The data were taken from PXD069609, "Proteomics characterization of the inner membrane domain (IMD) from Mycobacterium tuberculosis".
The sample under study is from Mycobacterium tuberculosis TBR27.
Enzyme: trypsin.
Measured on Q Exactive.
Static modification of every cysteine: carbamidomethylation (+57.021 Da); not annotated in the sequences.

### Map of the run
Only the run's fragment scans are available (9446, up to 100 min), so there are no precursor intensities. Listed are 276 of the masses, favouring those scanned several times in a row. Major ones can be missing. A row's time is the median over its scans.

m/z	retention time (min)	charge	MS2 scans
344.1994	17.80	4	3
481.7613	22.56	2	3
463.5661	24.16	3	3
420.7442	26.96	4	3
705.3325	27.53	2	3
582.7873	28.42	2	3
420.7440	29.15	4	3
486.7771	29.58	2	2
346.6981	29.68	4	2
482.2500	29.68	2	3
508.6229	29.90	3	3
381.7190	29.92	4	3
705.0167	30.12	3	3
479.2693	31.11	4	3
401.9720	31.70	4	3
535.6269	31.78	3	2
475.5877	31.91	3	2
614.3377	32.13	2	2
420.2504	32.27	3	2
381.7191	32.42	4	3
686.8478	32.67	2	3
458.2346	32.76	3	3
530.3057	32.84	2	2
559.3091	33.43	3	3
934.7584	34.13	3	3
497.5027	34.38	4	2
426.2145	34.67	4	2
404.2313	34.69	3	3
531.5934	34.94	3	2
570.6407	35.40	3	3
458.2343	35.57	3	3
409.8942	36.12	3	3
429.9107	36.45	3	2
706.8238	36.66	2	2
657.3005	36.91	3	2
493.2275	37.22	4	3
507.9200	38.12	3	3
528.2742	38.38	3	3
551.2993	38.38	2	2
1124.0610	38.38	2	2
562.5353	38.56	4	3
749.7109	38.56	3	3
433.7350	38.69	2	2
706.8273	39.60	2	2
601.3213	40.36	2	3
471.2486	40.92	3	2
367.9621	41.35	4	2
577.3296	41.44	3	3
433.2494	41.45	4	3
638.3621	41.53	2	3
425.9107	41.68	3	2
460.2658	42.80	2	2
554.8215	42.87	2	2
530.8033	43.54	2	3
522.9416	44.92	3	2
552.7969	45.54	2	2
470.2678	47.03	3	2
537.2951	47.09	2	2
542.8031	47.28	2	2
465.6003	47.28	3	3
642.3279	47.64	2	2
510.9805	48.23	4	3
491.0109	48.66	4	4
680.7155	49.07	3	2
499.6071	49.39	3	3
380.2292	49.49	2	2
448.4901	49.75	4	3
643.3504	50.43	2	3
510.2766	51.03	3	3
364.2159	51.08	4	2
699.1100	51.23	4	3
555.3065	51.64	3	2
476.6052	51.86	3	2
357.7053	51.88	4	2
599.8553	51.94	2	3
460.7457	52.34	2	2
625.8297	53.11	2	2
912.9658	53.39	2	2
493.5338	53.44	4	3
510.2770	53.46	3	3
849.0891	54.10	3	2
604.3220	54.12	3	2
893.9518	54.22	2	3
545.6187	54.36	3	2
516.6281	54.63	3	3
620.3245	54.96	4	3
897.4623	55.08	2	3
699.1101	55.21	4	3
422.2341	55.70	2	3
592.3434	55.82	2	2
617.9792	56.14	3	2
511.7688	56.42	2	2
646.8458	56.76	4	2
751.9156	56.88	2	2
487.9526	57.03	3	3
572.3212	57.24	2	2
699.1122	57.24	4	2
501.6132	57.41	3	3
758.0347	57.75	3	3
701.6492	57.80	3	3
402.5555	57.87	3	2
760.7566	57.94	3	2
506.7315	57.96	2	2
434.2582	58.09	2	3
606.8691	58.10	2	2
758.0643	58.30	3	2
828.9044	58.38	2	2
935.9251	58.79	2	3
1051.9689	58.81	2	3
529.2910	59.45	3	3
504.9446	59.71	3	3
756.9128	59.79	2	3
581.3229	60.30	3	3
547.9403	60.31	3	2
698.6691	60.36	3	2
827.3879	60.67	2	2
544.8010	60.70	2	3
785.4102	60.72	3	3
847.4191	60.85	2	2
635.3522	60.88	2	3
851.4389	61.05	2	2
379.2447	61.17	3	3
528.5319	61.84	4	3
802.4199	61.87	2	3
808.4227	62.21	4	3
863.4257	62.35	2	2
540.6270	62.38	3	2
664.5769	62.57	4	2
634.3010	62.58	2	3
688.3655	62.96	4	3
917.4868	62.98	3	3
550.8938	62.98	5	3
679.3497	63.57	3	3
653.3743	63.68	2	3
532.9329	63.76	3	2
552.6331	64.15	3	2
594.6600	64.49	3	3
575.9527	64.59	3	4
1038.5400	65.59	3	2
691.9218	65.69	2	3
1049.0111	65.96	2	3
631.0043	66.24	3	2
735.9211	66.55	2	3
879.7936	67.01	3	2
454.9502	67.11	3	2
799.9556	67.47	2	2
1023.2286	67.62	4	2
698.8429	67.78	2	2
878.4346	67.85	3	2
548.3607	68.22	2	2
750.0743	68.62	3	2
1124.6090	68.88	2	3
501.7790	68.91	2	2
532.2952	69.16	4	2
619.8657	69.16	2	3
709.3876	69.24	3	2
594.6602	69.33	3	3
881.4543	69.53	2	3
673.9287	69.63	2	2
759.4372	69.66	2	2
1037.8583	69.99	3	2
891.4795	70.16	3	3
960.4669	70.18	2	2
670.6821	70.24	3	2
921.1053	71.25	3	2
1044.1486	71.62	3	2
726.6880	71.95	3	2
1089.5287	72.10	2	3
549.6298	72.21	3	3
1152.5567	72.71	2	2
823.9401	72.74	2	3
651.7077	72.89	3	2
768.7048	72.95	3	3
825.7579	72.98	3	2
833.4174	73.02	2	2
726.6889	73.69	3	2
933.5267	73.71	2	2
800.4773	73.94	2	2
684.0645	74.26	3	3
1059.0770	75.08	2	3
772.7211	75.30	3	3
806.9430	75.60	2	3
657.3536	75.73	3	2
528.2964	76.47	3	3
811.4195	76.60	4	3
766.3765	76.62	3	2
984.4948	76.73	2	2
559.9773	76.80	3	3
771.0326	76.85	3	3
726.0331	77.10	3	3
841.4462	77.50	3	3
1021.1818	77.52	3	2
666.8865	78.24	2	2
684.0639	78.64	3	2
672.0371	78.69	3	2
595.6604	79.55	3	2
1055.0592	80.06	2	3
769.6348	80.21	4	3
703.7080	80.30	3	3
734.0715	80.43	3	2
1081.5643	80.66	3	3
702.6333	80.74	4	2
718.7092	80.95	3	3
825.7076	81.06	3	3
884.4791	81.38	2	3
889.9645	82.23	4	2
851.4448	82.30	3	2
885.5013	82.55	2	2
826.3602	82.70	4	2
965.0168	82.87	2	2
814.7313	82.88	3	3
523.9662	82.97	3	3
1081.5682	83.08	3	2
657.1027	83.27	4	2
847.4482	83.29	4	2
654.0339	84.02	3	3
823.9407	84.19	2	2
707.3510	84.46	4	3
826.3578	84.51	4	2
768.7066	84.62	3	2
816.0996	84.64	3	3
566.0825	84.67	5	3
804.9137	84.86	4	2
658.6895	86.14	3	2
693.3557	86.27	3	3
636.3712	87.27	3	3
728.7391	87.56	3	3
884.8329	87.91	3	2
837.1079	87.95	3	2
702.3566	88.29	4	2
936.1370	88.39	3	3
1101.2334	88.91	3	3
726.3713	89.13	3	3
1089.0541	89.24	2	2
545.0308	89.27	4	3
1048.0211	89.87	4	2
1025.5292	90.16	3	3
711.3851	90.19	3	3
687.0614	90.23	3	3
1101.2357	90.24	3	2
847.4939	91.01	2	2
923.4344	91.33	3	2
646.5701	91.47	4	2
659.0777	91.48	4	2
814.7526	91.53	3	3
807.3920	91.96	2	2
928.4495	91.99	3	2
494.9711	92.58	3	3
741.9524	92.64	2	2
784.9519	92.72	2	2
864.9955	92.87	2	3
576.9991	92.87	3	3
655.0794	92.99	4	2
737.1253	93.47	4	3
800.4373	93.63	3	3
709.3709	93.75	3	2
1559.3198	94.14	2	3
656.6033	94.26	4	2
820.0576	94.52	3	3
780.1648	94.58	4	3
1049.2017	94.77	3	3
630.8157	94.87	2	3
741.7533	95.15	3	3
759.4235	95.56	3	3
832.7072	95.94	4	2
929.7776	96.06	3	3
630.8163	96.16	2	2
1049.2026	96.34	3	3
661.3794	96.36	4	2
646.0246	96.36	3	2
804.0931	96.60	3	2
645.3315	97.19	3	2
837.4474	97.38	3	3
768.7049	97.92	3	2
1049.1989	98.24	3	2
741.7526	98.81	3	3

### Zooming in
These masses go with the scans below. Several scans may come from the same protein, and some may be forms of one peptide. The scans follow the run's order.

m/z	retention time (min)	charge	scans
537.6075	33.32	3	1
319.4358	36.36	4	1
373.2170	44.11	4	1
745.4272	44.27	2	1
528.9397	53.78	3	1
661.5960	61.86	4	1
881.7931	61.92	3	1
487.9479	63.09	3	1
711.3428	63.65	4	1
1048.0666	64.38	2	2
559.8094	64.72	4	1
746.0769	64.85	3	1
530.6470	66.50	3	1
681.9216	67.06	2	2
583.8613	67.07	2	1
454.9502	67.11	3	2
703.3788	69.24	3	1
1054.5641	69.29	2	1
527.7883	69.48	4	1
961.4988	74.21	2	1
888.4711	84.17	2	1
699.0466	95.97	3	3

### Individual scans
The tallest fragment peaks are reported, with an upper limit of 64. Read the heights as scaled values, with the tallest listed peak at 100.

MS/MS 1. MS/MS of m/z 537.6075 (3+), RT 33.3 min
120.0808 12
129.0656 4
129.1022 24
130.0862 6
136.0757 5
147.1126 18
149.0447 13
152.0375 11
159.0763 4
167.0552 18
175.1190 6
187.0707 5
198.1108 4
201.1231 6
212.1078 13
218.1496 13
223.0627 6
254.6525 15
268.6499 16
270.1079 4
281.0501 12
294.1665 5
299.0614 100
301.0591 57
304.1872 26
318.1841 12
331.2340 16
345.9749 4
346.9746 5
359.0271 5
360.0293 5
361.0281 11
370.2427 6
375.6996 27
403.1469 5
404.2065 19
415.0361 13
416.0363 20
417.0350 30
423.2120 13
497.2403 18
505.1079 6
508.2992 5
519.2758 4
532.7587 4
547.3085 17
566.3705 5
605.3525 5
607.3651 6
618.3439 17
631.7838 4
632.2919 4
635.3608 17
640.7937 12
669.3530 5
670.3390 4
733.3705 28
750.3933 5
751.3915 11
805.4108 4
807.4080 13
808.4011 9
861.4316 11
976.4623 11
Explained peaks: 733.3705 y7, 375.6996 b6^2, 129.1022 y1-H2O, 404.2065 b7^2, 497.2403 b9^2, 147.1126 y1, 547.3085 y5, 618.3439 y6, 635.3608 b5, 268.6499 b4^2, 331.2340 y3, 423.2120 b3, 218.1496 y2, 807.4080 b7, 212.1078 b3^2, 318.1841 b5^2, 640.7937 b12^2, 976.4623 y10, 861.4316 y9, 808.4011 b7 M+1, 130.0862 y1-NH3, 201.1231 y2-NH3, 607.3651 a5, 403.1469 int. DATD, 750.3933 b6, 187.0707 int. AD, 294.1665 b2, 159.0763 int. AD-CO, 632.2919 b12-H2O^2 M+1, 631.7838 b12-H2O^2, 532.7587 b10^2, 129.0656 int. GA
Potential peptides:
- HRELVDGADATDIAK (0.99)
Source protein: Putative acyltransferase plsB1 (plsB1, P9WI59)

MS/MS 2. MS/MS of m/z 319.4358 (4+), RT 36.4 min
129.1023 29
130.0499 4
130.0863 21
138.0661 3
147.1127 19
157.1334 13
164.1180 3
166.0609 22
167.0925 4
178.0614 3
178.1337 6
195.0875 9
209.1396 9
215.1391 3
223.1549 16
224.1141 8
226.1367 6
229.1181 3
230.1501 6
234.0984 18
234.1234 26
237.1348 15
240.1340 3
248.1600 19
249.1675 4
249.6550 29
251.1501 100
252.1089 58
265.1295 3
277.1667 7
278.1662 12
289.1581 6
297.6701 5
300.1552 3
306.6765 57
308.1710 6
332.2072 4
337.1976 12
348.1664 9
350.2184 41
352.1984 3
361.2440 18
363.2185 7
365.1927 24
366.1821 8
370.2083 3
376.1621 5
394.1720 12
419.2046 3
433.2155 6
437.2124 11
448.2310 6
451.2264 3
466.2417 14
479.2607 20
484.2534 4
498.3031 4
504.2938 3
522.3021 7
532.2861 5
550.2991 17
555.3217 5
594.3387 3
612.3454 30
Explained peaks: 251.1501 b2, 252.1089 int. GGH, 306.6765 y6^2, 350.2184 b3, 612.3454 y6, 249.6550 y4^2, 129.1023 y1-H2O, 365.1927 int. LGGH, 130.0863 y1-NH3, 479.2607 b4, 147.1127 y1, 248.1600 y2, 361.2440 y3, 550.2991 b5, 223.1549 a2, 237.1348 int. HV, 278.1662 y5^2, 437.2124 int. HVEA, 348.1664 int. HVE-H2O, 195.0875 int. GH, 209.1396 int. HV-CO, 366.1821 int. HVE, 522.3021 a5, 363.2185 y7^2, 230.1501 y2-H2O, 308.1710 int. GHL, 297.6701 y6-H2O^2, 555.3217 y5, 532.2861 b5-H2O, 498.3031 y4, 249.1675 y2 M+1, 167.0925 int. GH-CO, 300.1552 int. VEA, 352.1984 int. HLT, 215.1391 int. LT, 229.1181 int. VE, 240.1340 b4^2, 594.3387 y6-H2O
Potential peptides:
- IHVEALGGHLTK (0.99)
Source protein: Adenosylhomocysteinase (ahcY, P9WGV3)

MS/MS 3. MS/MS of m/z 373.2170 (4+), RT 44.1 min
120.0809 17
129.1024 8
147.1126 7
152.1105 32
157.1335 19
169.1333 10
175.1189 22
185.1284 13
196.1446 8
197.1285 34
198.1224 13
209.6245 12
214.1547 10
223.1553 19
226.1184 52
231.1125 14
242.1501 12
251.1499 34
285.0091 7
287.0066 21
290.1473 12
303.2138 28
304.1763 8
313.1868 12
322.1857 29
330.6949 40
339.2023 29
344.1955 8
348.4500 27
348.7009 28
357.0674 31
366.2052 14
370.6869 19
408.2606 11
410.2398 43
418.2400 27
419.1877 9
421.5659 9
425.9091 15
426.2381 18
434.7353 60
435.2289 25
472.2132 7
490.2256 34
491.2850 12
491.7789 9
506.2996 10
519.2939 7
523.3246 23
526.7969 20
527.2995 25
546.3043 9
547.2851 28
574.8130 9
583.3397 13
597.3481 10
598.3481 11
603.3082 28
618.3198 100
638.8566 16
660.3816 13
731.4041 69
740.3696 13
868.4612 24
Explained peaks: 618.3198 y5, 731.4041 y6, 434.7353 y7^2, 410.2398 int. PQLA, 197.1285 b2, 152.1105 y2^2, 339.2023 int. PQL, 322.1857 int. AIH, 348.7009 y12^4 M+1, 547.2851 y4, 303.2138 y2, 418.2400 y3, 348.4500 y12^4, 527.2995 y9^2 M+1, 868.4612 y7, 523.3246 int. PQLAI, 526.7969 y9^2, 638.8566 y11-NH3^2, 366.2052 y6^2, 583.3397 y10^2, 660.3816 int. PQLAIH, 313.1868 int. QLA, 209.6245 y3^2, 169.1333 a2, 129.1024 y1-H2O, 472.2132 int. AEDR, 147.1126 y1
Potential peptides:
- VPQLAIHLAEDRK (0.99)
Source protein: Probable M18 family aminopeptidase 2 (apeB, P9WHT1)

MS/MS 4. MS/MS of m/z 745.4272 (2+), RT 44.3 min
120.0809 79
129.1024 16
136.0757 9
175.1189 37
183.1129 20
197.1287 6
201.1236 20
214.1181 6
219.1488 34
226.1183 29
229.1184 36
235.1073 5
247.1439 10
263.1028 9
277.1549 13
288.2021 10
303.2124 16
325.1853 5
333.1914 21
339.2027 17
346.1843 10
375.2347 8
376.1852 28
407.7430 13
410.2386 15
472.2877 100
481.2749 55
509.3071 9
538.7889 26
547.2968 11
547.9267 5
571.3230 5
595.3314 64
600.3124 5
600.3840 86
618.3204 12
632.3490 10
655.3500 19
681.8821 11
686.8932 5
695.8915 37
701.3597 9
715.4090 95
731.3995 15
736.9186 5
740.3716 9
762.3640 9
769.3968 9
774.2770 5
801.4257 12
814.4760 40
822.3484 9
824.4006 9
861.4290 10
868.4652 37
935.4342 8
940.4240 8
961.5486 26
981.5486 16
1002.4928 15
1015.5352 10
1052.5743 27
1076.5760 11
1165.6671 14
Same neutral mass as scan 3, at another charge and at about the same time. Shared peaks include that scan's b2, y2, y5, y6 and y7.
Explained peaks: 472.2877 b9^2, 868.4652 y7, 695.8915 y12^2, 1052.5743 y9, 339.2027 int. PQL, 981.5486 y8, 303.2124 y2, 129.1024 y1-H2O, 731.3995 y6, 410.2386 int. PQLA, 1165.6671 y10, 618.3204 y5, 509.3071 b5, 197.1287 b2, 600.3124 y5-H2O, 736.9186 parent-NH3^2, 325.1853 b3, 686.8932 y12-H2O^2
Potential peptides:
- VPQLAIHLAEDRK (0.99)
Source protein: Probable M18 family aminopeptidase 2 (apeB, P9WHT1)

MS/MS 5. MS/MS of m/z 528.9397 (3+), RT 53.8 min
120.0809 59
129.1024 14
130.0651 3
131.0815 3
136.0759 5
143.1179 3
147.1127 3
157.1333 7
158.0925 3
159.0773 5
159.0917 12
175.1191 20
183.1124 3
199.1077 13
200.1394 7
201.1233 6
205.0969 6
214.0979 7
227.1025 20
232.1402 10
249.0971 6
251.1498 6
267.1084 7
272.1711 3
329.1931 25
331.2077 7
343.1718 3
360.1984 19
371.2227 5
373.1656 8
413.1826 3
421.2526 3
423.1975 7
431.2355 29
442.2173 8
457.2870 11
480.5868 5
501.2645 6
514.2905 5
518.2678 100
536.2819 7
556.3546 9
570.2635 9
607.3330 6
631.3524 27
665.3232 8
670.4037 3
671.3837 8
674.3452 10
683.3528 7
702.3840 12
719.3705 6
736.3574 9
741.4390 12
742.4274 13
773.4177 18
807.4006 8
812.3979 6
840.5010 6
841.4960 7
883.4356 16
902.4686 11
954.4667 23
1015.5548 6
Explained peaks: 518.2678 y5, 120.0809 Imm-F, 431.2355 y4, 631.3524 y6, 954.4667 b9, 175.1191 y1, 360.1984 y3, 773.4177 y8, 883.4356 b8, 702.3840 y7, 902.4686 y9, 232.1402 y2, 570.2635 b5, 442.2173 b8^2, 683.3528 b6, 267.1084 int. EH, 423.1975 int. GVEH, 201.1233 int. LS, 251.1498 int. HL, 205.0969 b2, 719.3705 y14^2, 1015.5548 y10, 812.3979 b7, 249.0971 int. EH-H2O, 159.0773 int. SA, 131.0815 int. SA-CO, 343.1718 y3-NH3, 158.0925 y1-NH3, 183.1124 int. LS-H2O
Potential peptides:
- FGVEHLEAALSAQGR (0.99)
Source protein: Resolvase (CAB90_01039, A0A2I7W4Z5)
Apparently also in the isolation window: GSPEWWVANVKPGR/3 at m/z 528.28, with 329.1931 y3, 457.2870 y4, 556.3546 y5, 670.4037 y6, 741.4390 y7, 840.5010 y8

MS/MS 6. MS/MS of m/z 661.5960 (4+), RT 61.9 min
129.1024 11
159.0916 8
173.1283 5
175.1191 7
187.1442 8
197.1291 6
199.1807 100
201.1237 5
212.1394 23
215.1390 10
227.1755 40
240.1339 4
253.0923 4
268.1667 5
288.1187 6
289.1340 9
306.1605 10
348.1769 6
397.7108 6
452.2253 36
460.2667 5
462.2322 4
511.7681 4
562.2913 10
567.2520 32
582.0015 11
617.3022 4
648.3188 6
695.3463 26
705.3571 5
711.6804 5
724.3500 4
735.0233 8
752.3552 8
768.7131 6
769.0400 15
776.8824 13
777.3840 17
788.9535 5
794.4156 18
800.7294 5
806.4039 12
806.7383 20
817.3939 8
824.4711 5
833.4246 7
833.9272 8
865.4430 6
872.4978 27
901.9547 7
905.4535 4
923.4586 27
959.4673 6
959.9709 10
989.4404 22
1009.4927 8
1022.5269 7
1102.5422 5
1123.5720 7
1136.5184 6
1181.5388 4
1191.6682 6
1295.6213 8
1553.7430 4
Explained peaks: 199.1807 a2, 227.1755 b2, 452.2253 y4, 567.2520 y5, 923.4586 y8, 695.3463 y6, 806.7383 y23^3 M+1, 794.4156 y7, 777.3840 y7-NH3, 769.0400 y22^3 M+1, 776.8824 y15^2, 806.4039 y23^3, 959.9709 y18^2 M+1, 215.1390 int. LT, 562.2913 y10^2, 187.1442 int. LT-CO, 1295.6213 y12, 833.9272 y16^2 M+1, 735.0233 y21^3, 175.1191 y1, 1123.5720 y10, 901.9547 y17^2, 833.4246 y16^2, 1022.5269 y9, 768.7131 y22^3, 959.4673 y18^2, 348.1769 y6^2, 197.1291 int. LT-H2O, 288.1187 int. TAD, 397.7108 y7^2, 648.3188 y12^2, 173.1283 int. SI-CO, 201.1237 int. SI, 905.4535 y8-H2O, 462.2322 y8^2, 253.0923 int. DH, 511.7681 y9^2
Potential peptides:
- LILTADVDHLGSIGDTVEVKDGYGR (0.99)
Source protein: Large ribosomal subunit protein bL9 (rplI, P9WH79)

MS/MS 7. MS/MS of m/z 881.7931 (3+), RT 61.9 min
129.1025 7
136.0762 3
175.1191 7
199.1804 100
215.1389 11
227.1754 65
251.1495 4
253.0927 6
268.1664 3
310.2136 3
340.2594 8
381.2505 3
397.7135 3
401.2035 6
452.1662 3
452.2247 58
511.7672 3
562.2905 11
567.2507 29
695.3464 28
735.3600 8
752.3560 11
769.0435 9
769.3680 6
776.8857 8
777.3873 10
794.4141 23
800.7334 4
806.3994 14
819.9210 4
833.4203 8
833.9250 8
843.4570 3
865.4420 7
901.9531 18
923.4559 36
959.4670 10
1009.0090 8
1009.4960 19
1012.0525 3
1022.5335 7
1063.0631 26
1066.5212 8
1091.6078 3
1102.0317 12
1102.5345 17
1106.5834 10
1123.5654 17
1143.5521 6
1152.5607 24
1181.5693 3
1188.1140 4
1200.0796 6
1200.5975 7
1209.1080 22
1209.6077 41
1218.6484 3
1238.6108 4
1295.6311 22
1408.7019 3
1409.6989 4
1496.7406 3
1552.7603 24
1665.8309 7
The same neutral mass as scan 6, at another charge and at about the same time. The peaks in common include that scan's y10, y10^2, y12, y15^2, y16^2, y17^2, y18^2 and y23^3.
Explained peaks: 199.1804 a2, 227.1754 b2, 452.2247 y4, 1209.6077 y23^2 M+1, 923.4559 y8, 567.2507 y5, 695.3464 y6, 1552.7603 y15, 1152.5607 y22^2, 794.4141 y7, 1209.1080 y23^2, 1295.6311 y12, 901.9531 y17^2, 1102.5345 y21^2 M+1, 1123.5654 y10, 806.3994 y23^3, 1102.0317 y21^2, 215.1389 int. LT, 562.2905 y10^2, 959.4670 y18^2, 777.3873 y7-NH3, 833.9250 y16^2 M+1, 776.8857 y15^2, 1066.5212 y20^2, 340.2594 b3, 1009.0090 y19^2, 833.4203 y16^2, 1022.5335 y9, 1200.5975 y23-NH3^2, 1665.8309 y16, 175.1191 y1, 1143.5521 y22-H2O^2, 253.0927 int. DH, 401.2035 int. LTAD, 1200.0796 y23-H2O^2, 251.1495 int. HL, 1409.6989 y13 M+1, 1238.6108 y11, 397.7135 y7^2, 511.7672 y9^2, 136.0762 Imm-Y, 1408.7019 y13, 1091.6078 b10
Potential peptides:
- LILTADVDHLGSIGDTVEVKDGYGR (0.99)
Source protein: Large ribosomal subunit protein bL9 (rplI, P9WH79)

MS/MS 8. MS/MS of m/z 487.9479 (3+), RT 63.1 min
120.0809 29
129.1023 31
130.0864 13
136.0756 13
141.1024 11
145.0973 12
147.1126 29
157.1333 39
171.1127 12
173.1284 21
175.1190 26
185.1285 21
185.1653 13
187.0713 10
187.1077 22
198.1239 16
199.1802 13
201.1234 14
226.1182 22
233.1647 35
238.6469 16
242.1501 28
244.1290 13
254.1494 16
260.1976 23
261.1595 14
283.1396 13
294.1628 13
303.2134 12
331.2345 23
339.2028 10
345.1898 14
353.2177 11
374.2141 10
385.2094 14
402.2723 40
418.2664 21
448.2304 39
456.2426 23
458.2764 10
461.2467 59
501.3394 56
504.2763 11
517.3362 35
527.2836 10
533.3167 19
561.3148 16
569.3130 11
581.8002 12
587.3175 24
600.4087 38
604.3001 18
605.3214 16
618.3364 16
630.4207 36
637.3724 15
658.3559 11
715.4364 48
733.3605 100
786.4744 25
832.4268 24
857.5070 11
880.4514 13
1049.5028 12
Explained peaks: 501.3394 y5, 715.4364 y7, 402.2723 y4, 600.4087 y6, 233.1647 a2, 129.1023 y1-H2O, 120.0809 Imm-F, 147.1126 y1, 242.1501 int. VAA, 786.4744 y8, 587.3175 b6-H2O, 331.2345 y3, 260.1976 y2, 226.1182 int. GSV-H2O, 605.3214 b6, 261.1595 b2, 385.2094 int. ADVV, 130.0864 y1-NH3, 244.1290 int. GSV, 658.3559 b7-H2O, 857.5070 y9, 504.2763 b5
Potential peptides:
- LFGSVTAADVVAAIK (0.99)
Source protein: Large ribosomal subunit protein bL9 (rplI, P9WH79)

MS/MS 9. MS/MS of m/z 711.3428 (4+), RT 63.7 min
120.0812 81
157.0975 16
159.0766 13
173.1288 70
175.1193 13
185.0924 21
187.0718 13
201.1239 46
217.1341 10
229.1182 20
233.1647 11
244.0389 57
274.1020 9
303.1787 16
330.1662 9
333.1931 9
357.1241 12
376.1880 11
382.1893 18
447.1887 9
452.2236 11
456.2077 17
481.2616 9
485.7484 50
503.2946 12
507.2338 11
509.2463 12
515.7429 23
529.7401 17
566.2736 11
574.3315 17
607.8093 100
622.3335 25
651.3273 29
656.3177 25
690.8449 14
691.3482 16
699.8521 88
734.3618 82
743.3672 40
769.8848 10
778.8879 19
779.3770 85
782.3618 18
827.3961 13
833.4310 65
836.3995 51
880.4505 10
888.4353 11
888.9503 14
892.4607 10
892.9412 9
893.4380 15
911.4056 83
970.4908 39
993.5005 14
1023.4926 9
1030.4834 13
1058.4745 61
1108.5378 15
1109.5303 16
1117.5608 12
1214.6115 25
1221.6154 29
Explained peaks: 607.8093 y11^2, 699.8521 y13^2, 911.4056 b9, 734.3618 y7, 120.0812 Imm-F, 173.1288 int. TV-CO, 833.4310 y8, 1058.4745 b10, 836.3995 y16^2, 485.7484 y9^2, 201.1239 int. TV, 743.3672 y14^2, 970.4908 y9, 651.3273 y12^2, 1214.6115 y11, 622.3335 b7, 185.0924 int. SP, 229.1182 int. ID, 778.8879 y15^2, 782.3618 b8, 382.1893 int. PFH, 574.3315 y6, 456.2077 b9^2, 529.7401 b10^2, 157.0975 int. SP-CO, 691.3482 y13-H2O^2 M+1, 303.1787 y3, 893.4380 y17^2 M+1, 690.8449 y13-H2O^2, 159.0766 int. AS, 1030.4834 a10, 175.1193 y1, 187.0718 int. DA, 827.3961 y16-H2O^2, 1117.5608 y10, 503.2946 y5, 509.2463 b6, 376.1880 int. FID, 566.2736 int. PSPFH, 452.2236 b5, 769.8848 y15-H2O^2, 274.1020 int. DAS, 481.2616 int. PFHV, 892.9412 y17^2
Potential peptides:
- AATAHGLCEFIDASPSPFHVCATVAGR (0.99)
Source protein: Probable M18 family aminopeptidase 2 (apeB, P9WHT1)

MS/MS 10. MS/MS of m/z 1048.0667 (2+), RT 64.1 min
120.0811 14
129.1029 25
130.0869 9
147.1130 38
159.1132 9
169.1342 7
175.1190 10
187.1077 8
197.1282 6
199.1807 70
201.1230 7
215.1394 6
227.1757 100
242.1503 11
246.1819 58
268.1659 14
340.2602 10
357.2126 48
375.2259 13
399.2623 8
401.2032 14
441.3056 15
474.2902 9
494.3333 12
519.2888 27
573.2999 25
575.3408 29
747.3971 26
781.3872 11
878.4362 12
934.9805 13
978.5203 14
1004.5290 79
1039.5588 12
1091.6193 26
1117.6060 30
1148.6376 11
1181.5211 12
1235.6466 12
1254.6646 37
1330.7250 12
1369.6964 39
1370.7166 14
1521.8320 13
Against scan 6, the neutral mass is about 548.24 Da lighter. Recurring here: that scan's b2. Shifted by that mass: scan 6's y6 to 147.1130 (y1 here), y7 to 246.1819 (y2 here), y8 to 375.2259 (y3 here), y9 to 474.2902 (y4 here), y10 to 575.3408 (y5 here).
Explained peaks: 227.1757 b2, 1004.5290 y10, 199.1807 a2, 246.1819 y2, 357.2126 y3-H2O, 1369.6964 y13, 147.1130 y1, 1254.6646 y12, 1117.6060 y11, 575.3408 y5, 1091.6193 b10, 747.3971 y7, 129.1029 y1-H2O, 441.3056 b4, 401.2032 int. LTAD, 1370.7166 y13 M+1, 978.5203 b9, 934.9805 y18^2, 375.2259 y3, 878.4362 y17^2, 1039.5588 parent-NH3^2, 1235.6466 b12, 494.3333 b5-H2O, 1330.7250 b13-H2O, 1148.6376 b11, 340.2602 b3, 474.2902 y4, 130.0869 y1-NH3, 399.2623 int. ILTA, 201.1230 int. SI, 215.1394 int. LT, 197.1282 int. LT-H2O
Potential peptides:
- LILTADVDHLGSIGDTVEVK (0.99)
Source protein: Large ribosomal subunit protein bL9 (rplI, P9WH79)

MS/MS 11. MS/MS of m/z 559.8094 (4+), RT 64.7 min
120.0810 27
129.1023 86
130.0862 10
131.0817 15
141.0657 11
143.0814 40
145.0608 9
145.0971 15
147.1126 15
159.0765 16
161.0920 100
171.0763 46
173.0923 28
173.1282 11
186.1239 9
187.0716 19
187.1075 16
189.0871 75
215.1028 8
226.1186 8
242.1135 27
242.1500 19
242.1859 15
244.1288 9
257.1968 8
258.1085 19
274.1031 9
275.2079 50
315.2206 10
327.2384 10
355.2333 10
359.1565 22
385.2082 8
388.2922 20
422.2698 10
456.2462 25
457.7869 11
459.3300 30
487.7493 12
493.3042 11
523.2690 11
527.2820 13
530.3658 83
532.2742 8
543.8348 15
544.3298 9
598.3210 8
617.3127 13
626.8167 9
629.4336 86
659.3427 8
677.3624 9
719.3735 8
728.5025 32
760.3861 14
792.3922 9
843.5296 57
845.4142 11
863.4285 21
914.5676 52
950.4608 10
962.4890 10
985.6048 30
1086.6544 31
Explained peaks: 161.0920 a2, 129.1023 y1-H2O, 629.4336 y6, 530.3658 y5, 189.0871 b2, 843.5296 y8, 914.5676 y9, 275.2079 y2, 171.0763 b2-H2O, 143.0814 int. AA, 728.5025 y7, 1086.6544 y11, 459.3300 y4, 985.6048 y10, 173.0923 int. TA, 242.1135 b3-H2O, 120.0810 Imm-F, 359.1565 int. TAAD, 388.2922 y3, 258.1085 int. AAD, 187.0716 int. AD, 242.1500 int. VAA, 159.0765 int. SA, 187.1075 int. SV, 543.8348 y11^2, 145.0971 int. TA-CO, 242.1859 int. KL, 147.1126 y1, 131.0817 int. SA-CO, 760.3861 b8, 617.3127 b13-H2O^2, 493.3042 y10^2, 845.4142 b18-NH3^2, 457.7869 y9^2, 141.0657 int. SA-H2O, 315.2206 y6^2, 422.2698 y8^2, 355.2333 int. VAAI, 130.0862 y1-NH3, 244.1288 int. GSV, 186.1239 int. GK, 274.1031 int. SAD, 145.0608 int. SG, 544.3298 y11^2 M+1, 257.1968 y2-H2O, 385.2082 int. ADVV, 215.1028 int. DV, 226.1186 int. GSV-H2O
Potential peptides:
- TSADSGKLFGSVTAADVVAAIKK (0.99)
Source protein: Large ribosomal subunit protein bL9 (rplI, P9WH79)

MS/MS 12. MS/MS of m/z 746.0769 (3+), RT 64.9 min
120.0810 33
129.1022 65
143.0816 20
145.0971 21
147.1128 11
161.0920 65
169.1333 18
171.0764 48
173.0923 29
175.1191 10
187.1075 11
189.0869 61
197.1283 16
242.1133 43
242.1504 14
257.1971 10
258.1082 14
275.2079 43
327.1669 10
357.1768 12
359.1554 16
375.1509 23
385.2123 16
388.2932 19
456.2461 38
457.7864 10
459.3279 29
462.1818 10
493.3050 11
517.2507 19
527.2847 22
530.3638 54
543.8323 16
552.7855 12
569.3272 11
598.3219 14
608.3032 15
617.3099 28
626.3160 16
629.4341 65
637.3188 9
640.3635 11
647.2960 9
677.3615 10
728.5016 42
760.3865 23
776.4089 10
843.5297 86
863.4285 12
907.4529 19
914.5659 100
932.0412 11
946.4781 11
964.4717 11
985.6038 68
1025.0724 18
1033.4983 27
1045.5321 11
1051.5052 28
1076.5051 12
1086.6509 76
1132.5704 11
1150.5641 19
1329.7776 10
Same neutral mass as scan 11, at another charge and at about the same time. The peaks in common include scan 11's y7, y8, y9, y9^2, y10, y10^2, y11 and y11^2.
Explained peaks: 914.5659 y9, 843.5297 y8, 1086.6509 y11, 985.6038 y10, 129.1022 y1-H2O, 161.0920 a2, 629.4341 y6, 189.0869 b2, 530.3638 y5, 171.0764 b2-H2O, 242.1133 b3-H2O, 275.2079 y2, 728.5016 y7, 120.0810 Imm-F, 459.3279 y4, 173.0923 int. TA, 617.3099 b13-H2O^2, 1051.5052 b11, 1033.4983 b11-H2O, 760.3865 b8, 375.1509 b4, 145.0971 int. TA-CO, 143.0816 int. AA, 517.2507 b11-H2O^2, 388.2932 y3, 1150.5641 b12, 907.4529 b9, 626.3160 b13^2, 359.1554 int. TAAD, 385.2123 int. ADVV, 543.8323 y11^2, 258.1082 int. AAD, 242.1504 int. VAA, 357.1768 int. AADV, 147.1128 y1, 964.4717 b10, 187.1075 int. SV, 493.3050 y10^2, 1132.5704 b12-H2O, 257.1971 y2-H2O, 1329.7776 y14, 462.1818 b5, 457.7864 y9^2, 647.2960 b7
Potential peptides:
- TSADSGKLFGSVTAADVVAAIKK (0.99)
Source protein: Large ribosomal subunit protein bL9 (rplI, P9WH79)

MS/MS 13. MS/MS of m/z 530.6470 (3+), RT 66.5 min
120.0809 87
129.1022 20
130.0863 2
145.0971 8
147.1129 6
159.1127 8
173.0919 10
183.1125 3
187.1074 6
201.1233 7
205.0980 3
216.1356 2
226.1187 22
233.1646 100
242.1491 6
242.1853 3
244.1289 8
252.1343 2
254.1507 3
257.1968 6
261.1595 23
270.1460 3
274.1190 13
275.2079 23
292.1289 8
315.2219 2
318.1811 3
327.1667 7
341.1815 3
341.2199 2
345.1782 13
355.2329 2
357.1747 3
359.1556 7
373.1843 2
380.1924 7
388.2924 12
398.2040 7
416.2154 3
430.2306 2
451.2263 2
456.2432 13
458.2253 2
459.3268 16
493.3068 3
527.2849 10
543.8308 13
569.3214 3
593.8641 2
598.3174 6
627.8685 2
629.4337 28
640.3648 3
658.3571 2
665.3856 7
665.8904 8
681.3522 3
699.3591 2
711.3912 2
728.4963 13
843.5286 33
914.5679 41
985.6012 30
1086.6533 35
Relative to scan 8, the neutral mass is about 128.10 Da heavier. Shared peaks include scan 8's b2 and y1. Shifted by that mass: scan 8's y2 to 388.2924 (y3 here), y3 to 459.3268 (y4 here), y5 to 629.4337 (y6 here), y6 to 728.4963 (y7 here), y7 to 843.5286 (y8 here).
Explained peaks: 233.1646 a2, 120.0809 Imm-F, 914.5679 y9, 1086.6533 y11, 843.5286 y8, 985.6012 y10, 629.4337 y6, 275.2079 y2, 261.1595 b2, 226.1187 int. GSV-H2O, 129.1022 y1-H2O, 459.3268 y4, 345.1782 int. GSVT, 728.4963 y7, 274.1190 int. FGS-H2O, 543.8308 y11^2, 388.2924 y3, 173.0919 int. TA, 145.0971 int. TA-CO, 292.1289 int. FGS, 244.1289 int. GSV, 159.1127 int. SV-CO, 665.8904 y14^2 M+1, 201.1233 int. VT, 359.1556 int. TAAD, 665.3856 y14^2, 257.1968 y2-H2O, 147.1129 y1, 187.1074 int. SV, 242.1491 int. VAA, 318.1811 b3, 205.0980 int. FG, 357.1747 int. AADV, 242.1853 int. IK, 493.3068 y10^2, 183.1125 int. VT-H2O, 658.3571 b7-H2O, 627.8685 y13-H2O^2, 341.2199 int. VVAA, 130.0863 y1-NH3, 355.2329 int. VAAI, 315.2219 y6^2
Potential peptides:
- LFGSVTAADVVAAIKK (0.99)
Source protein: Large ribosomal subunit protein bL9 (rplI, P9WH79)

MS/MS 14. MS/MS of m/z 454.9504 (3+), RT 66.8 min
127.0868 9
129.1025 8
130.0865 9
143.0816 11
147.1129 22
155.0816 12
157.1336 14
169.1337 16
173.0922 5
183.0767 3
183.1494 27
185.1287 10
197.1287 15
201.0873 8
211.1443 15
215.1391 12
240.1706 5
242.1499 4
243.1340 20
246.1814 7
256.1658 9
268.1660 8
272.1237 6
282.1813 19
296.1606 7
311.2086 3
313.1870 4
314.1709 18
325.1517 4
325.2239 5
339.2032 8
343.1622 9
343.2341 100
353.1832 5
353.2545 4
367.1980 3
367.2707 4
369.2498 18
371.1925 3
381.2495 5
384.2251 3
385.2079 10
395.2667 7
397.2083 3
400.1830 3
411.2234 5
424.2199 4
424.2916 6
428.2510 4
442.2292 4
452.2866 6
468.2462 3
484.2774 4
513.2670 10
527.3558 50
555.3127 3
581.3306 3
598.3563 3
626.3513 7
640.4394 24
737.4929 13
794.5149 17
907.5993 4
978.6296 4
Explained peaks: 343.2341 y3, 527.3558 y5, 183.1494 int. PI-CO, 640.4394 y6, 147.1129 y1, 243.1340 int. IE, 282.1813 int. PIA, 314.1709 int. AIE, 369.2498 y7^2, 794.5149 y8, 169.1337 int. PV-CO, 197.1287 int. PV, 211.1443 int. PI, 157.1336 int. AI-CO, 737.4929 y7, 215.1391 int. IE-CO, 155.0816 int. GP, 143.0816 b2, 185.1287 int. AI, 385.2079 b4, 256.1658 b3, 130.0865 y1-NH3, 127.0868 int. GP-CO, 268.1660 int. LGP, 339.2032 int. ALGP, 201.0873 int. EA, 129.1025 y1-H2O, 626.3513 b7, 395.2667 int. PIAL, 246.1814 y2, 296.1606 int. AIE-H2O, 325.2239 y3-H2O, 173.0922 int. EA-CO, 381.2495 int. LGPI, 242.1499 int. ALG, 978.6296 y10, 907.5993 y9, 367.1980 b4-H2O, 371.1925 int. EALG, 183.0767 int. EA-H2O, 598.3563 a7
Potential peptides:
- AAIEALGPIALPVK (0.99)
Source protein: Large ribosomal subunit protein bL9 (rplI, P9WH79)

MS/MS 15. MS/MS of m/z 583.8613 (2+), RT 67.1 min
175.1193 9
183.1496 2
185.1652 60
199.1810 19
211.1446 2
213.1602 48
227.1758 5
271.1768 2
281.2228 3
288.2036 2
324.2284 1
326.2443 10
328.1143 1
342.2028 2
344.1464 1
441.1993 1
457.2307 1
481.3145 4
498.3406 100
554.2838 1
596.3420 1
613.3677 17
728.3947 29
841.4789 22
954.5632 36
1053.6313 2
Explained peaks: 498.3406 y4, 185.1652 a2, 213.1602 b2, 954.5632 y8, 728.3947 y6, 841.4789 y7, 199.1810 int. LI-CO, 613.3677 y5, 326.2443 b3, 175.1193 y1, 227.1758 int. LI, 481.3145 y4-NH3, 211.1446 int. PI, 271.1768 y2-NH3, 183.1496 int. PI-CO, 1053.6313 y9, 288.2036 y2, 342.2028 int. LID, 441.1993 int. IDDP, 324.2284 int. PIL, 457.2307 int. LIDD, 596.3420 y5-NH3, 344.1464 int. IDD, 328.1143 int. DDP
Potential peptides:
- LVLIDDPILR (0.99)
Source protein: Probable M18 family aminopeptidase 2 (apeB, P9WHT1)

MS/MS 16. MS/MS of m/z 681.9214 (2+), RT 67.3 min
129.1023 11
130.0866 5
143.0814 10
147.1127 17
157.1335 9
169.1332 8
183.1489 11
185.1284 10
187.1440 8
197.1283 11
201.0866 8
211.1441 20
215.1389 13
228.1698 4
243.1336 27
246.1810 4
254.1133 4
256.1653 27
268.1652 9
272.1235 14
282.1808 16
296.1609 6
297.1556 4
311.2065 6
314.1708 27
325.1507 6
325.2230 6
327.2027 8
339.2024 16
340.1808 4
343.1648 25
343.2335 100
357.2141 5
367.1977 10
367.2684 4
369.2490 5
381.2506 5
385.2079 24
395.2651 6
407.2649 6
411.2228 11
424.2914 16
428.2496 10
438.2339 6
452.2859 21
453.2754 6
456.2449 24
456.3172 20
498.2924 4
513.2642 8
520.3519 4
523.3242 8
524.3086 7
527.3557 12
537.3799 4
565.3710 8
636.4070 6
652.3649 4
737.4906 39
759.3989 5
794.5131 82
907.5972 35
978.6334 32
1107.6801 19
Same neutral mass as scan 14, at another charge and at about the same time. Shared peaks include scan 14's y2, y3, y5, y7, y7^2, y8, y9 and y10.
Explained peaks: 343.2335 y3, 794.5131 y8, 737.4906 y7, 907.5972 y9, 978.6334 y10, 243.1336 int. IE, 314.1708 int. AIE, 256.1653 b3, 385.2079 b4, 456.2449 b5, 456.3172 y4, 211.1441 int. PI, 1107.6801 y11, 147.1127 y1, 282.1808 int. PIA, 339.2024 int. ALGP, 215.1389 int. IE-CO, 527.3557 y5, 197.1283 int. PV, 129.1023 y1-H2O, 183.1489 int. PI-CO, 367.1977 b4-H2O, 185.1284 int. AI, 428.2496 a5, 143.0814 b2, 268.1652 int. LGP, 157.1335 int. AI-CO, 201.0866 int. EA, 169.1332 int. PV-CO, 395.2651 int. PIAL, 438.2339 b5-H2O, 325.2230 y3-H2O, 296.1609 int. AIE-H2O, 381.2506 int. LGPI, 357.2141 a4, 130.0866 y1-NH3, 369.2490 y7^2, 246.1810 y2, 228.1698 a3
Potential peptides:
- AAIEALGPIALPVK (0.99)
Source protein: Large ribosomal subunit protein bL9 (rplI, P9WH79)

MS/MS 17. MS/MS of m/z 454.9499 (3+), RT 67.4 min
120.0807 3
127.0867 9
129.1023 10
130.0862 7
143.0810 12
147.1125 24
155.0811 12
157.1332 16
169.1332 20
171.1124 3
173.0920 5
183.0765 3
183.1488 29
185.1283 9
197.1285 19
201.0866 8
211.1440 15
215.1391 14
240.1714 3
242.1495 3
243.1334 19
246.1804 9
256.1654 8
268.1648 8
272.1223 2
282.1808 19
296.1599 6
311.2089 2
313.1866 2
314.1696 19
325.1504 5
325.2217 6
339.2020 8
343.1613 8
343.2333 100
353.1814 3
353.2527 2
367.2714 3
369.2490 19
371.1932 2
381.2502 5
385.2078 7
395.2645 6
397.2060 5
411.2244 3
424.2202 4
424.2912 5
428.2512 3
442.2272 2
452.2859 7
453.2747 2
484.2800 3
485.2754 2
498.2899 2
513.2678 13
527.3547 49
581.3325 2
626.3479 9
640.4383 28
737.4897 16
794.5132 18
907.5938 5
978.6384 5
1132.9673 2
The same neutral mass as scan 16, at another charge and at about the same time. Shared peaks include scan 16's y2, y3, y5, y7, y7^2, y8, y9 and y10.
Explained peaks: 343.2333 y3, 527.3547 y5, 183.1488 int. PI-CO, 640.4383 y6, 147.1125 y1, 169.1332 int. PV-CO, 314.1696 int. AIE, 197.1285 int. PV, 243.1334 int. IE, 369.2490 y7^2, 282.1808 int. PIA, 794.5132 y8, 157.1332 int. AI-CO, 737.4897 y7, 211.1440 int. PI, 215.1391 int. IE-CO, 143.0810 b2, 155.0811 int. GP, 129.1023 y1-H2O, 626.3479 b7, 246.1804 y2, 127.0867 int. GP-CO, 185.1283 int. AI, 268.1648 int. LGP, 201.0866 int. EA, 256.1654 b3, 339.2020 int. ALGP, 385.2078 b4, 130.0862 y1-NH3, 296.1599 int. AIE-H2O, 395.2645 int. PIAL, 325.2217 y3-H2O, 907.5938 y9, 978.6384 y10, 173.0920 int. EA-CO, 381.2502 int. LGPI, 183.0765 int. EA-H2O, 242.1495 int. ALG, 171.1124 int. LG, 371.1932 int. EALG
Potential peptides:
- AAIEALGPIALPVK (0.99)
Source protein: Large ribosomal subunit protein bL9 (rplI, P9WH79)

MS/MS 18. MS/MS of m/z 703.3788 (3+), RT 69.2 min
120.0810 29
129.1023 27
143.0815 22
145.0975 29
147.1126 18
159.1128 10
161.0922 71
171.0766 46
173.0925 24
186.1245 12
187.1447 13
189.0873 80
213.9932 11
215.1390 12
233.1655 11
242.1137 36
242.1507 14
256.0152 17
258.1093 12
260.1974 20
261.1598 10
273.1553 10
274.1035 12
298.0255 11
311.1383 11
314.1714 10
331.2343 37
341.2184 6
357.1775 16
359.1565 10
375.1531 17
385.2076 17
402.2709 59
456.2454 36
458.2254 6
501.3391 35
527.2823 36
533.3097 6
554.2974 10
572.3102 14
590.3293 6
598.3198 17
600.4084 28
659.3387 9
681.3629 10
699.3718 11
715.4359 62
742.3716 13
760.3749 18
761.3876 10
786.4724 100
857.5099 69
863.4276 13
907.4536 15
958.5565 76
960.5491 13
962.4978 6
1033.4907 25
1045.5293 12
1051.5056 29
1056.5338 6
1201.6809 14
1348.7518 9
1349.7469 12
Against scan 11, the neutral mass is about 128.09 Da lighter. Shared peaks include scan 11's b2 and y1. Moved by the same mass: scan 11's y3 to 260.1974 (y2 here), y4 to 331.2343 (y3 here), y5 to 402.2709 (y4 here), y6 to 501.3391 (y5 here), y7 to 600.4084 (y6 here).
Explained peaks: 786.4724 y8, 189.0873 b2, 958.5565 y10, 161.0922 a2, 857.5099 y9, 715.4359 y7, 402.2709 y4, 171.0766 b2-H2O, 331.2343 y3, 242.1137 b3-H2O, 501.3391 y5, 120.0810 Imm-F, 145.0975 int. TA-CO, 1051.5056 b11, 600.4084 y6, 129.1023 y1-H2O, 1033.4907 b11-H2O, 173.0925 int. TA, 143.0815 int. AA, 260.1974 y2, 147.1126 y1, 375.1531 b4, 385.2076 int. ADVV, 357.1775 int. AADV, 907.4536 b9, 242.1507 int. VAA, 1201.6809 y13, 742.3716 b8-H2O, 186.1245 int. GK, 258.1093 int. AAD, 274.1035 int. SAD, 1349.7469 y14 M+1, 233.1655 int. LF-CO, 261.1598 int. LF, 273.1553 int. SGK, 314.1714 int. DVV, 359.1565 int. TAAD, 1348.7518 y14, 341.2184 int. VVAA
Potential peptides:
- TSADSGKLFGSVTAADVVAAIK (0.99)
Source protein: Large ribosomal subunit protein bL9 (rplI, P9WH79)

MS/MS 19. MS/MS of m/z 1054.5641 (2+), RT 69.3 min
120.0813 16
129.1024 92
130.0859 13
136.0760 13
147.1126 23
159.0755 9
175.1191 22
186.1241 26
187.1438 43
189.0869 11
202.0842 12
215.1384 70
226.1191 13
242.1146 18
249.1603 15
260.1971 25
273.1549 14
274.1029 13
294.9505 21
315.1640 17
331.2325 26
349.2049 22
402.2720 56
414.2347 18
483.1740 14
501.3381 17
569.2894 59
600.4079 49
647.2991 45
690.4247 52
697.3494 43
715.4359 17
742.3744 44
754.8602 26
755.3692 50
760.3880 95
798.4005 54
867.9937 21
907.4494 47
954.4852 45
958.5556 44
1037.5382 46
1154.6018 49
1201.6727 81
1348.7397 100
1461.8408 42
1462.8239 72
The same neutral mass as scan 18, at another charge and at about the same time. The peaks in common include scan 18's y3, y4, y5, y6, y7, y10, y13 and y14.
Explained peaks: 1348.7397 y14, 760.3880 b8, 129.1024 y1-H2O, 1201.6727 y13, 1462.8239 y15 M+1, 402.2720 y4, 600.4079 y6, 907.4494 b9, 647.2991 b7, 742.3744 b8-H2O, 958.5556 y10, 697.3494 b15^2, 1461.8408 y15, 754.8602 b16^2, 331.2325 y3, 186.1241 int. GK, 260.1971 y2, 147.1126 y1, 242.1146 b3-H2O, 501.3381 y5, 715.4359 y7, 120.0813 Imm-F, 273.1549 int. SGK, 274.1029 int. SAD, 130.0859 y1-NH3, 189.0869 b2, 159.0755 int. SA
Potential peptides:
- TSADSGKLFGSVTAADVVAAIK (0.99)
Source protein: Large ribosomal subunit protein bL9 (rplI, P9WH79)

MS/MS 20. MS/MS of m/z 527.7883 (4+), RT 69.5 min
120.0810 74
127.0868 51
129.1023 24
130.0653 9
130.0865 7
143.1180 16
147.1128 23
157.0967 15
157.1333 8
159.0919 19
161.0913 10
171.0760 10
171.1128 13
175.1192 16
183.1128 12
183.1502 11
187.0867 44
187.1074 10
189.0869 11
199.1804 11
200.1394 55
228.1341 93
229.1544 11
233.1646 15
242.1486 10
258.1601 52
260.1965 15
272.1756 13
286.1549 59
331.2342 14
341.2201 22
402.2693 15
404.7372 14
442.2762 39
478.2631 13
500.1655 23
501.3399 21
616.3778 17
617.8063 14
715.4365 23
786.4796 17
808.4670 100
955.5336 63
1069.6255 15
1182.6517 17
Same neutral mass as scan 18, at another charge and at about the same time. Shared peaks include that scan's b2, y1, y2, y3, y4, y5, y7 and y8.
Explained peaks: 120.0810 Imm-F, 129.1023 y1-H2O, 147.1128 y1, 715.4365 y7, 341.2201 int. VVAA, 501.3399 y5, 786.4796 y8, 402.2693 y4, 260.1965 y2, 617.8063 b13-NH3^2, 331.2342 y3, 189.0869 b2, 242.1486 int. VAA, 161.0913 a2, 171.0760 b2-H2O, 130.0865 y1-NH3
Potential peptides:
- TSADSGKLFGSVTAADVVAAIK (0.90)
Source protein: Large ribosomal subunit protein bL9 (rplI, P9WH79)

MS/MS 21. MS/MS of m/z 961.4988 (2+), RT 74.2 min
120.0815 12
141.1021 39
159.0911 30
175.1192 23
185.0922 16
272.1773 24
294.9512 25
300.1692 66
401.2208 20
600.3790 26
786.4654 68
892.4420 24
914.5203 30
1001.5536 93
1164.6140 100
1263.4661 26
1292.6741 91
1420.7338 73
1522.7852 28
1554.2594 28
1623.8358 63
Explained peaks: 1164.6140 y10, 1001.5536 y9, 1292.6741 y11, 1420.7338 y13, 786.4654 y7, 300.1692 b2, 914.5203 y8, 159.0911 Imm-W, 600.3790 y6, 272.1773 a2, 175.1192 y1, 401.2208 b3
Potential peptides:
- IWTTGAQYSQWGALLAR (0.99)
Source protein: Acyl-CoA dehydrogenase (fadE6, A0A654ZU85)

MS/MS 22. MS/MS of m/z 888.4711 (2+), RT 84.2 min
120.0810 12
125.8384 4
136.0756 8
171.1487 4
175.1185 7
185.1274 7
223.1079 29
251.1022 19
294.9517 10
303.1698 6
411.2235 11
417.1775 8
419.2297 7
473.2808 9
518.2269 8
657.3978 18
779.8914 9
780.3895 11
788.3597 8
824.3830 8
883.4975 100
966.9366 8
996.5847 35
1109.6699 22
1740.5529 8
Explained peaks: 883.4975 y8, 996.5847 y9, 223.1079 a2, 1109.6699 y10, 251.1022 b2, 657.3978 y6, 411.2235 int. LPEA, 473.2808 y4, 136.0756 Imm-Y, 518.2269 b5-H2O, 417.1775 int. LDGM, 175.1185 y1, 185.1274 int. AI
Potential peptides:
- SYLDGMLLPEAILANR (0.90)
Source protein: Putative acyltransferase plsB1 (plsB1, P9WI59)

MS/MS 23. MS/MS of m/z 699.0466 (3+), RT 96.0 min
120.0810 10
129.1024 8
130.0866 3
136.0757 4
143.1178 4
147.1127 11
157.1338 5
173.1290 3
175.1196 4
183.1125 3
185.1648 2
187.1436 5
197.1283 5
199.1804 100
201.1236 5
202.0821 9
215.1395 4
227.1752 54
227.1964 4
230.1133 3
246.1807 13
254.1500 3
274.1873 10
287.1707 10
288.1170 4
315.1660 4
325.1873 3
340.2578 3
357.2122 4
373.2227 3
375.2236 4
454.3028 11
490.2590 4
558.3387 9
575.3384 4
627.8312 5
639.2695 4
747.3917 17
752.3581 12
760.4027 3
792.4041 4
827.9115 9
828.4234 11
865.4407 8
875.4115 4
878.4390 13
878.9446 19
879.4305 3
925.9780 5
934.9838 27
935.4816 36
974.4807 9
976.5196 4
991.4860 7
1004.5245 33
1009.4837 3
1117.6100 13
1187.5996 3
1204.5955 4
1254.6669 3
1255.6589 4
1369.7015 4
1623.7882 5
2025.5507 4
Same neutral mass as scan 10, at another charge, but 32 min later. Recurring here: scan 10's y5, y7, y10, y11, y12, y13, y17^2 and y18^2.
Explained peaks: 199.1804 a2, 227.1752 b2, 935.4816 y18^2 M+1, 1004.5245 y10, 934.9838 y18^2, 878.9446 y17^2 M+1, 747.3917 y7, 246.1807 y2, 1117.6100 y11, 878.4390 y17^2, 147.1127 y1, 828.4234 y16^2 M+1, 827.9115 y16^2, 129.1024 y1-H2O, 197.1283 int. LT-H2O, 187.1436 int. LT-CO, 627.8312 y12^2, 201.1236 int. SI, 925.9780 y18-H2O^2, 315.1660 int. GSIG, 575.3384 y5, 375.2236 y3, 357.2122 y3-H2O, 288.1170 int. TAD, 215.1395 int. LT, 1255.6589 y12 M+1, 1369.7015 y13, 792.4041 y15^2, 1254.6669 y12, 130.0866 y1-NH3, 183.1125 int. SI-H2O, 173.1290 int. SI-CO, 340.2578 b3
Potential peptides:
- LILTADVDHLGSIGDTVEVK (0.99)
Source protein: Large ribosomal subunit protein bL9 (rplI, P9WH79)

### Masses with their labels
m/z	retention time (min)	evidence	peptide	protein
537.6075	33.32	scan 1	HRELVDGADATDIAK	plsB1
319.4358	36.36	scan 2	IHVEALGGHLTK	ahcY
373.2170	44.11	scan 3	VPQLAIHLAEDRK	apeB
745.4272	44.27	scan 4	VPQLAIHLAEDRK	apeB
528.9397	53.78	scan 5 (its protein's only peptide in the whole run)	FGVEHLEAALSAQGR	Resolvase (A0A2I7W4Z5) (rests on one peptide)
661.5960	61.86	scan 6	LILTADVDHLGSIGDTVEVKDGYGR	rplI
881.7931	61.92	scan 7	LILTADVDHLGSIGDTVEVKDGYGR	rplI
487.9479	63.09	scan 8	LFGSVTAADVVAAIK	rplI
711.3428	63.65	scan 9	AATAHGLCEFIDASPSPFHVCATVAGR	apeB
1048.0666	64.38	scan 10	LILTADVDHLGSIGDTVEVK	rplI
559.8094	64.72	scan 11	TSADSGKLFGSVTAADVVAAIKK	rplI
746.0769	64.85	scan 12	TSADSGKLFGSVTAADVVAAIKK	rplI
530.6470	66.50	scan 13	LFGSVTAADVVAAIKK	rplI
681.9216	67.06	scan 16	AAIEALGPIALPVK	rplI
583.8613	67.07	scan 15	LVLIDDPILR	apeB
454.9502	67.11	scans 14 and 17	AAIEALGPIALPVK	rplI
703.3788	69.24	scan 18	TSADSGKLFGSVTAADVVAAIK	rplI
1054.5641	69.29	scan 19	TSADSGKLFGSVTAADVVAAIK	rplI
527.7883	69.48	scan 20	TSADSGKLFGSVTAADVVAAIK	rplI
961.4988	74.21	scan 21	IWTTGAQYSQWGALLAR	fadE6
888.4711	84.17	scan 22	SYLDGMLLPEAILANR	plsB1
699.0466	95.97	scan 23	LILTADVDHLGSIGDTVEVK	rplI

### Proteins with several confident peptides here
- Scans 1 and 22: 2 peptides of Putative acyltransferase plsB1 (plsB1, P9WI59). These scans cover residues 125-140 and 581-595 of its 621 residues.
- Scans 3, 4, 9 and 15: 3 peptides of Probable M18 family aminopeptidase 2 (apeB, P9WHT1). These scans cover residues 2-28 and 137-159 of its 433 residues.
- Scans 6, 7, 8, 10, 11, 12, 13, 14, 16, 17, 18, 19, 20 and 23: 7 peptides of Large ribosomal subunit protein bL9 (rplI, P9WH79). These scans cover residues 3-27 and 70-106 of its 152 residues.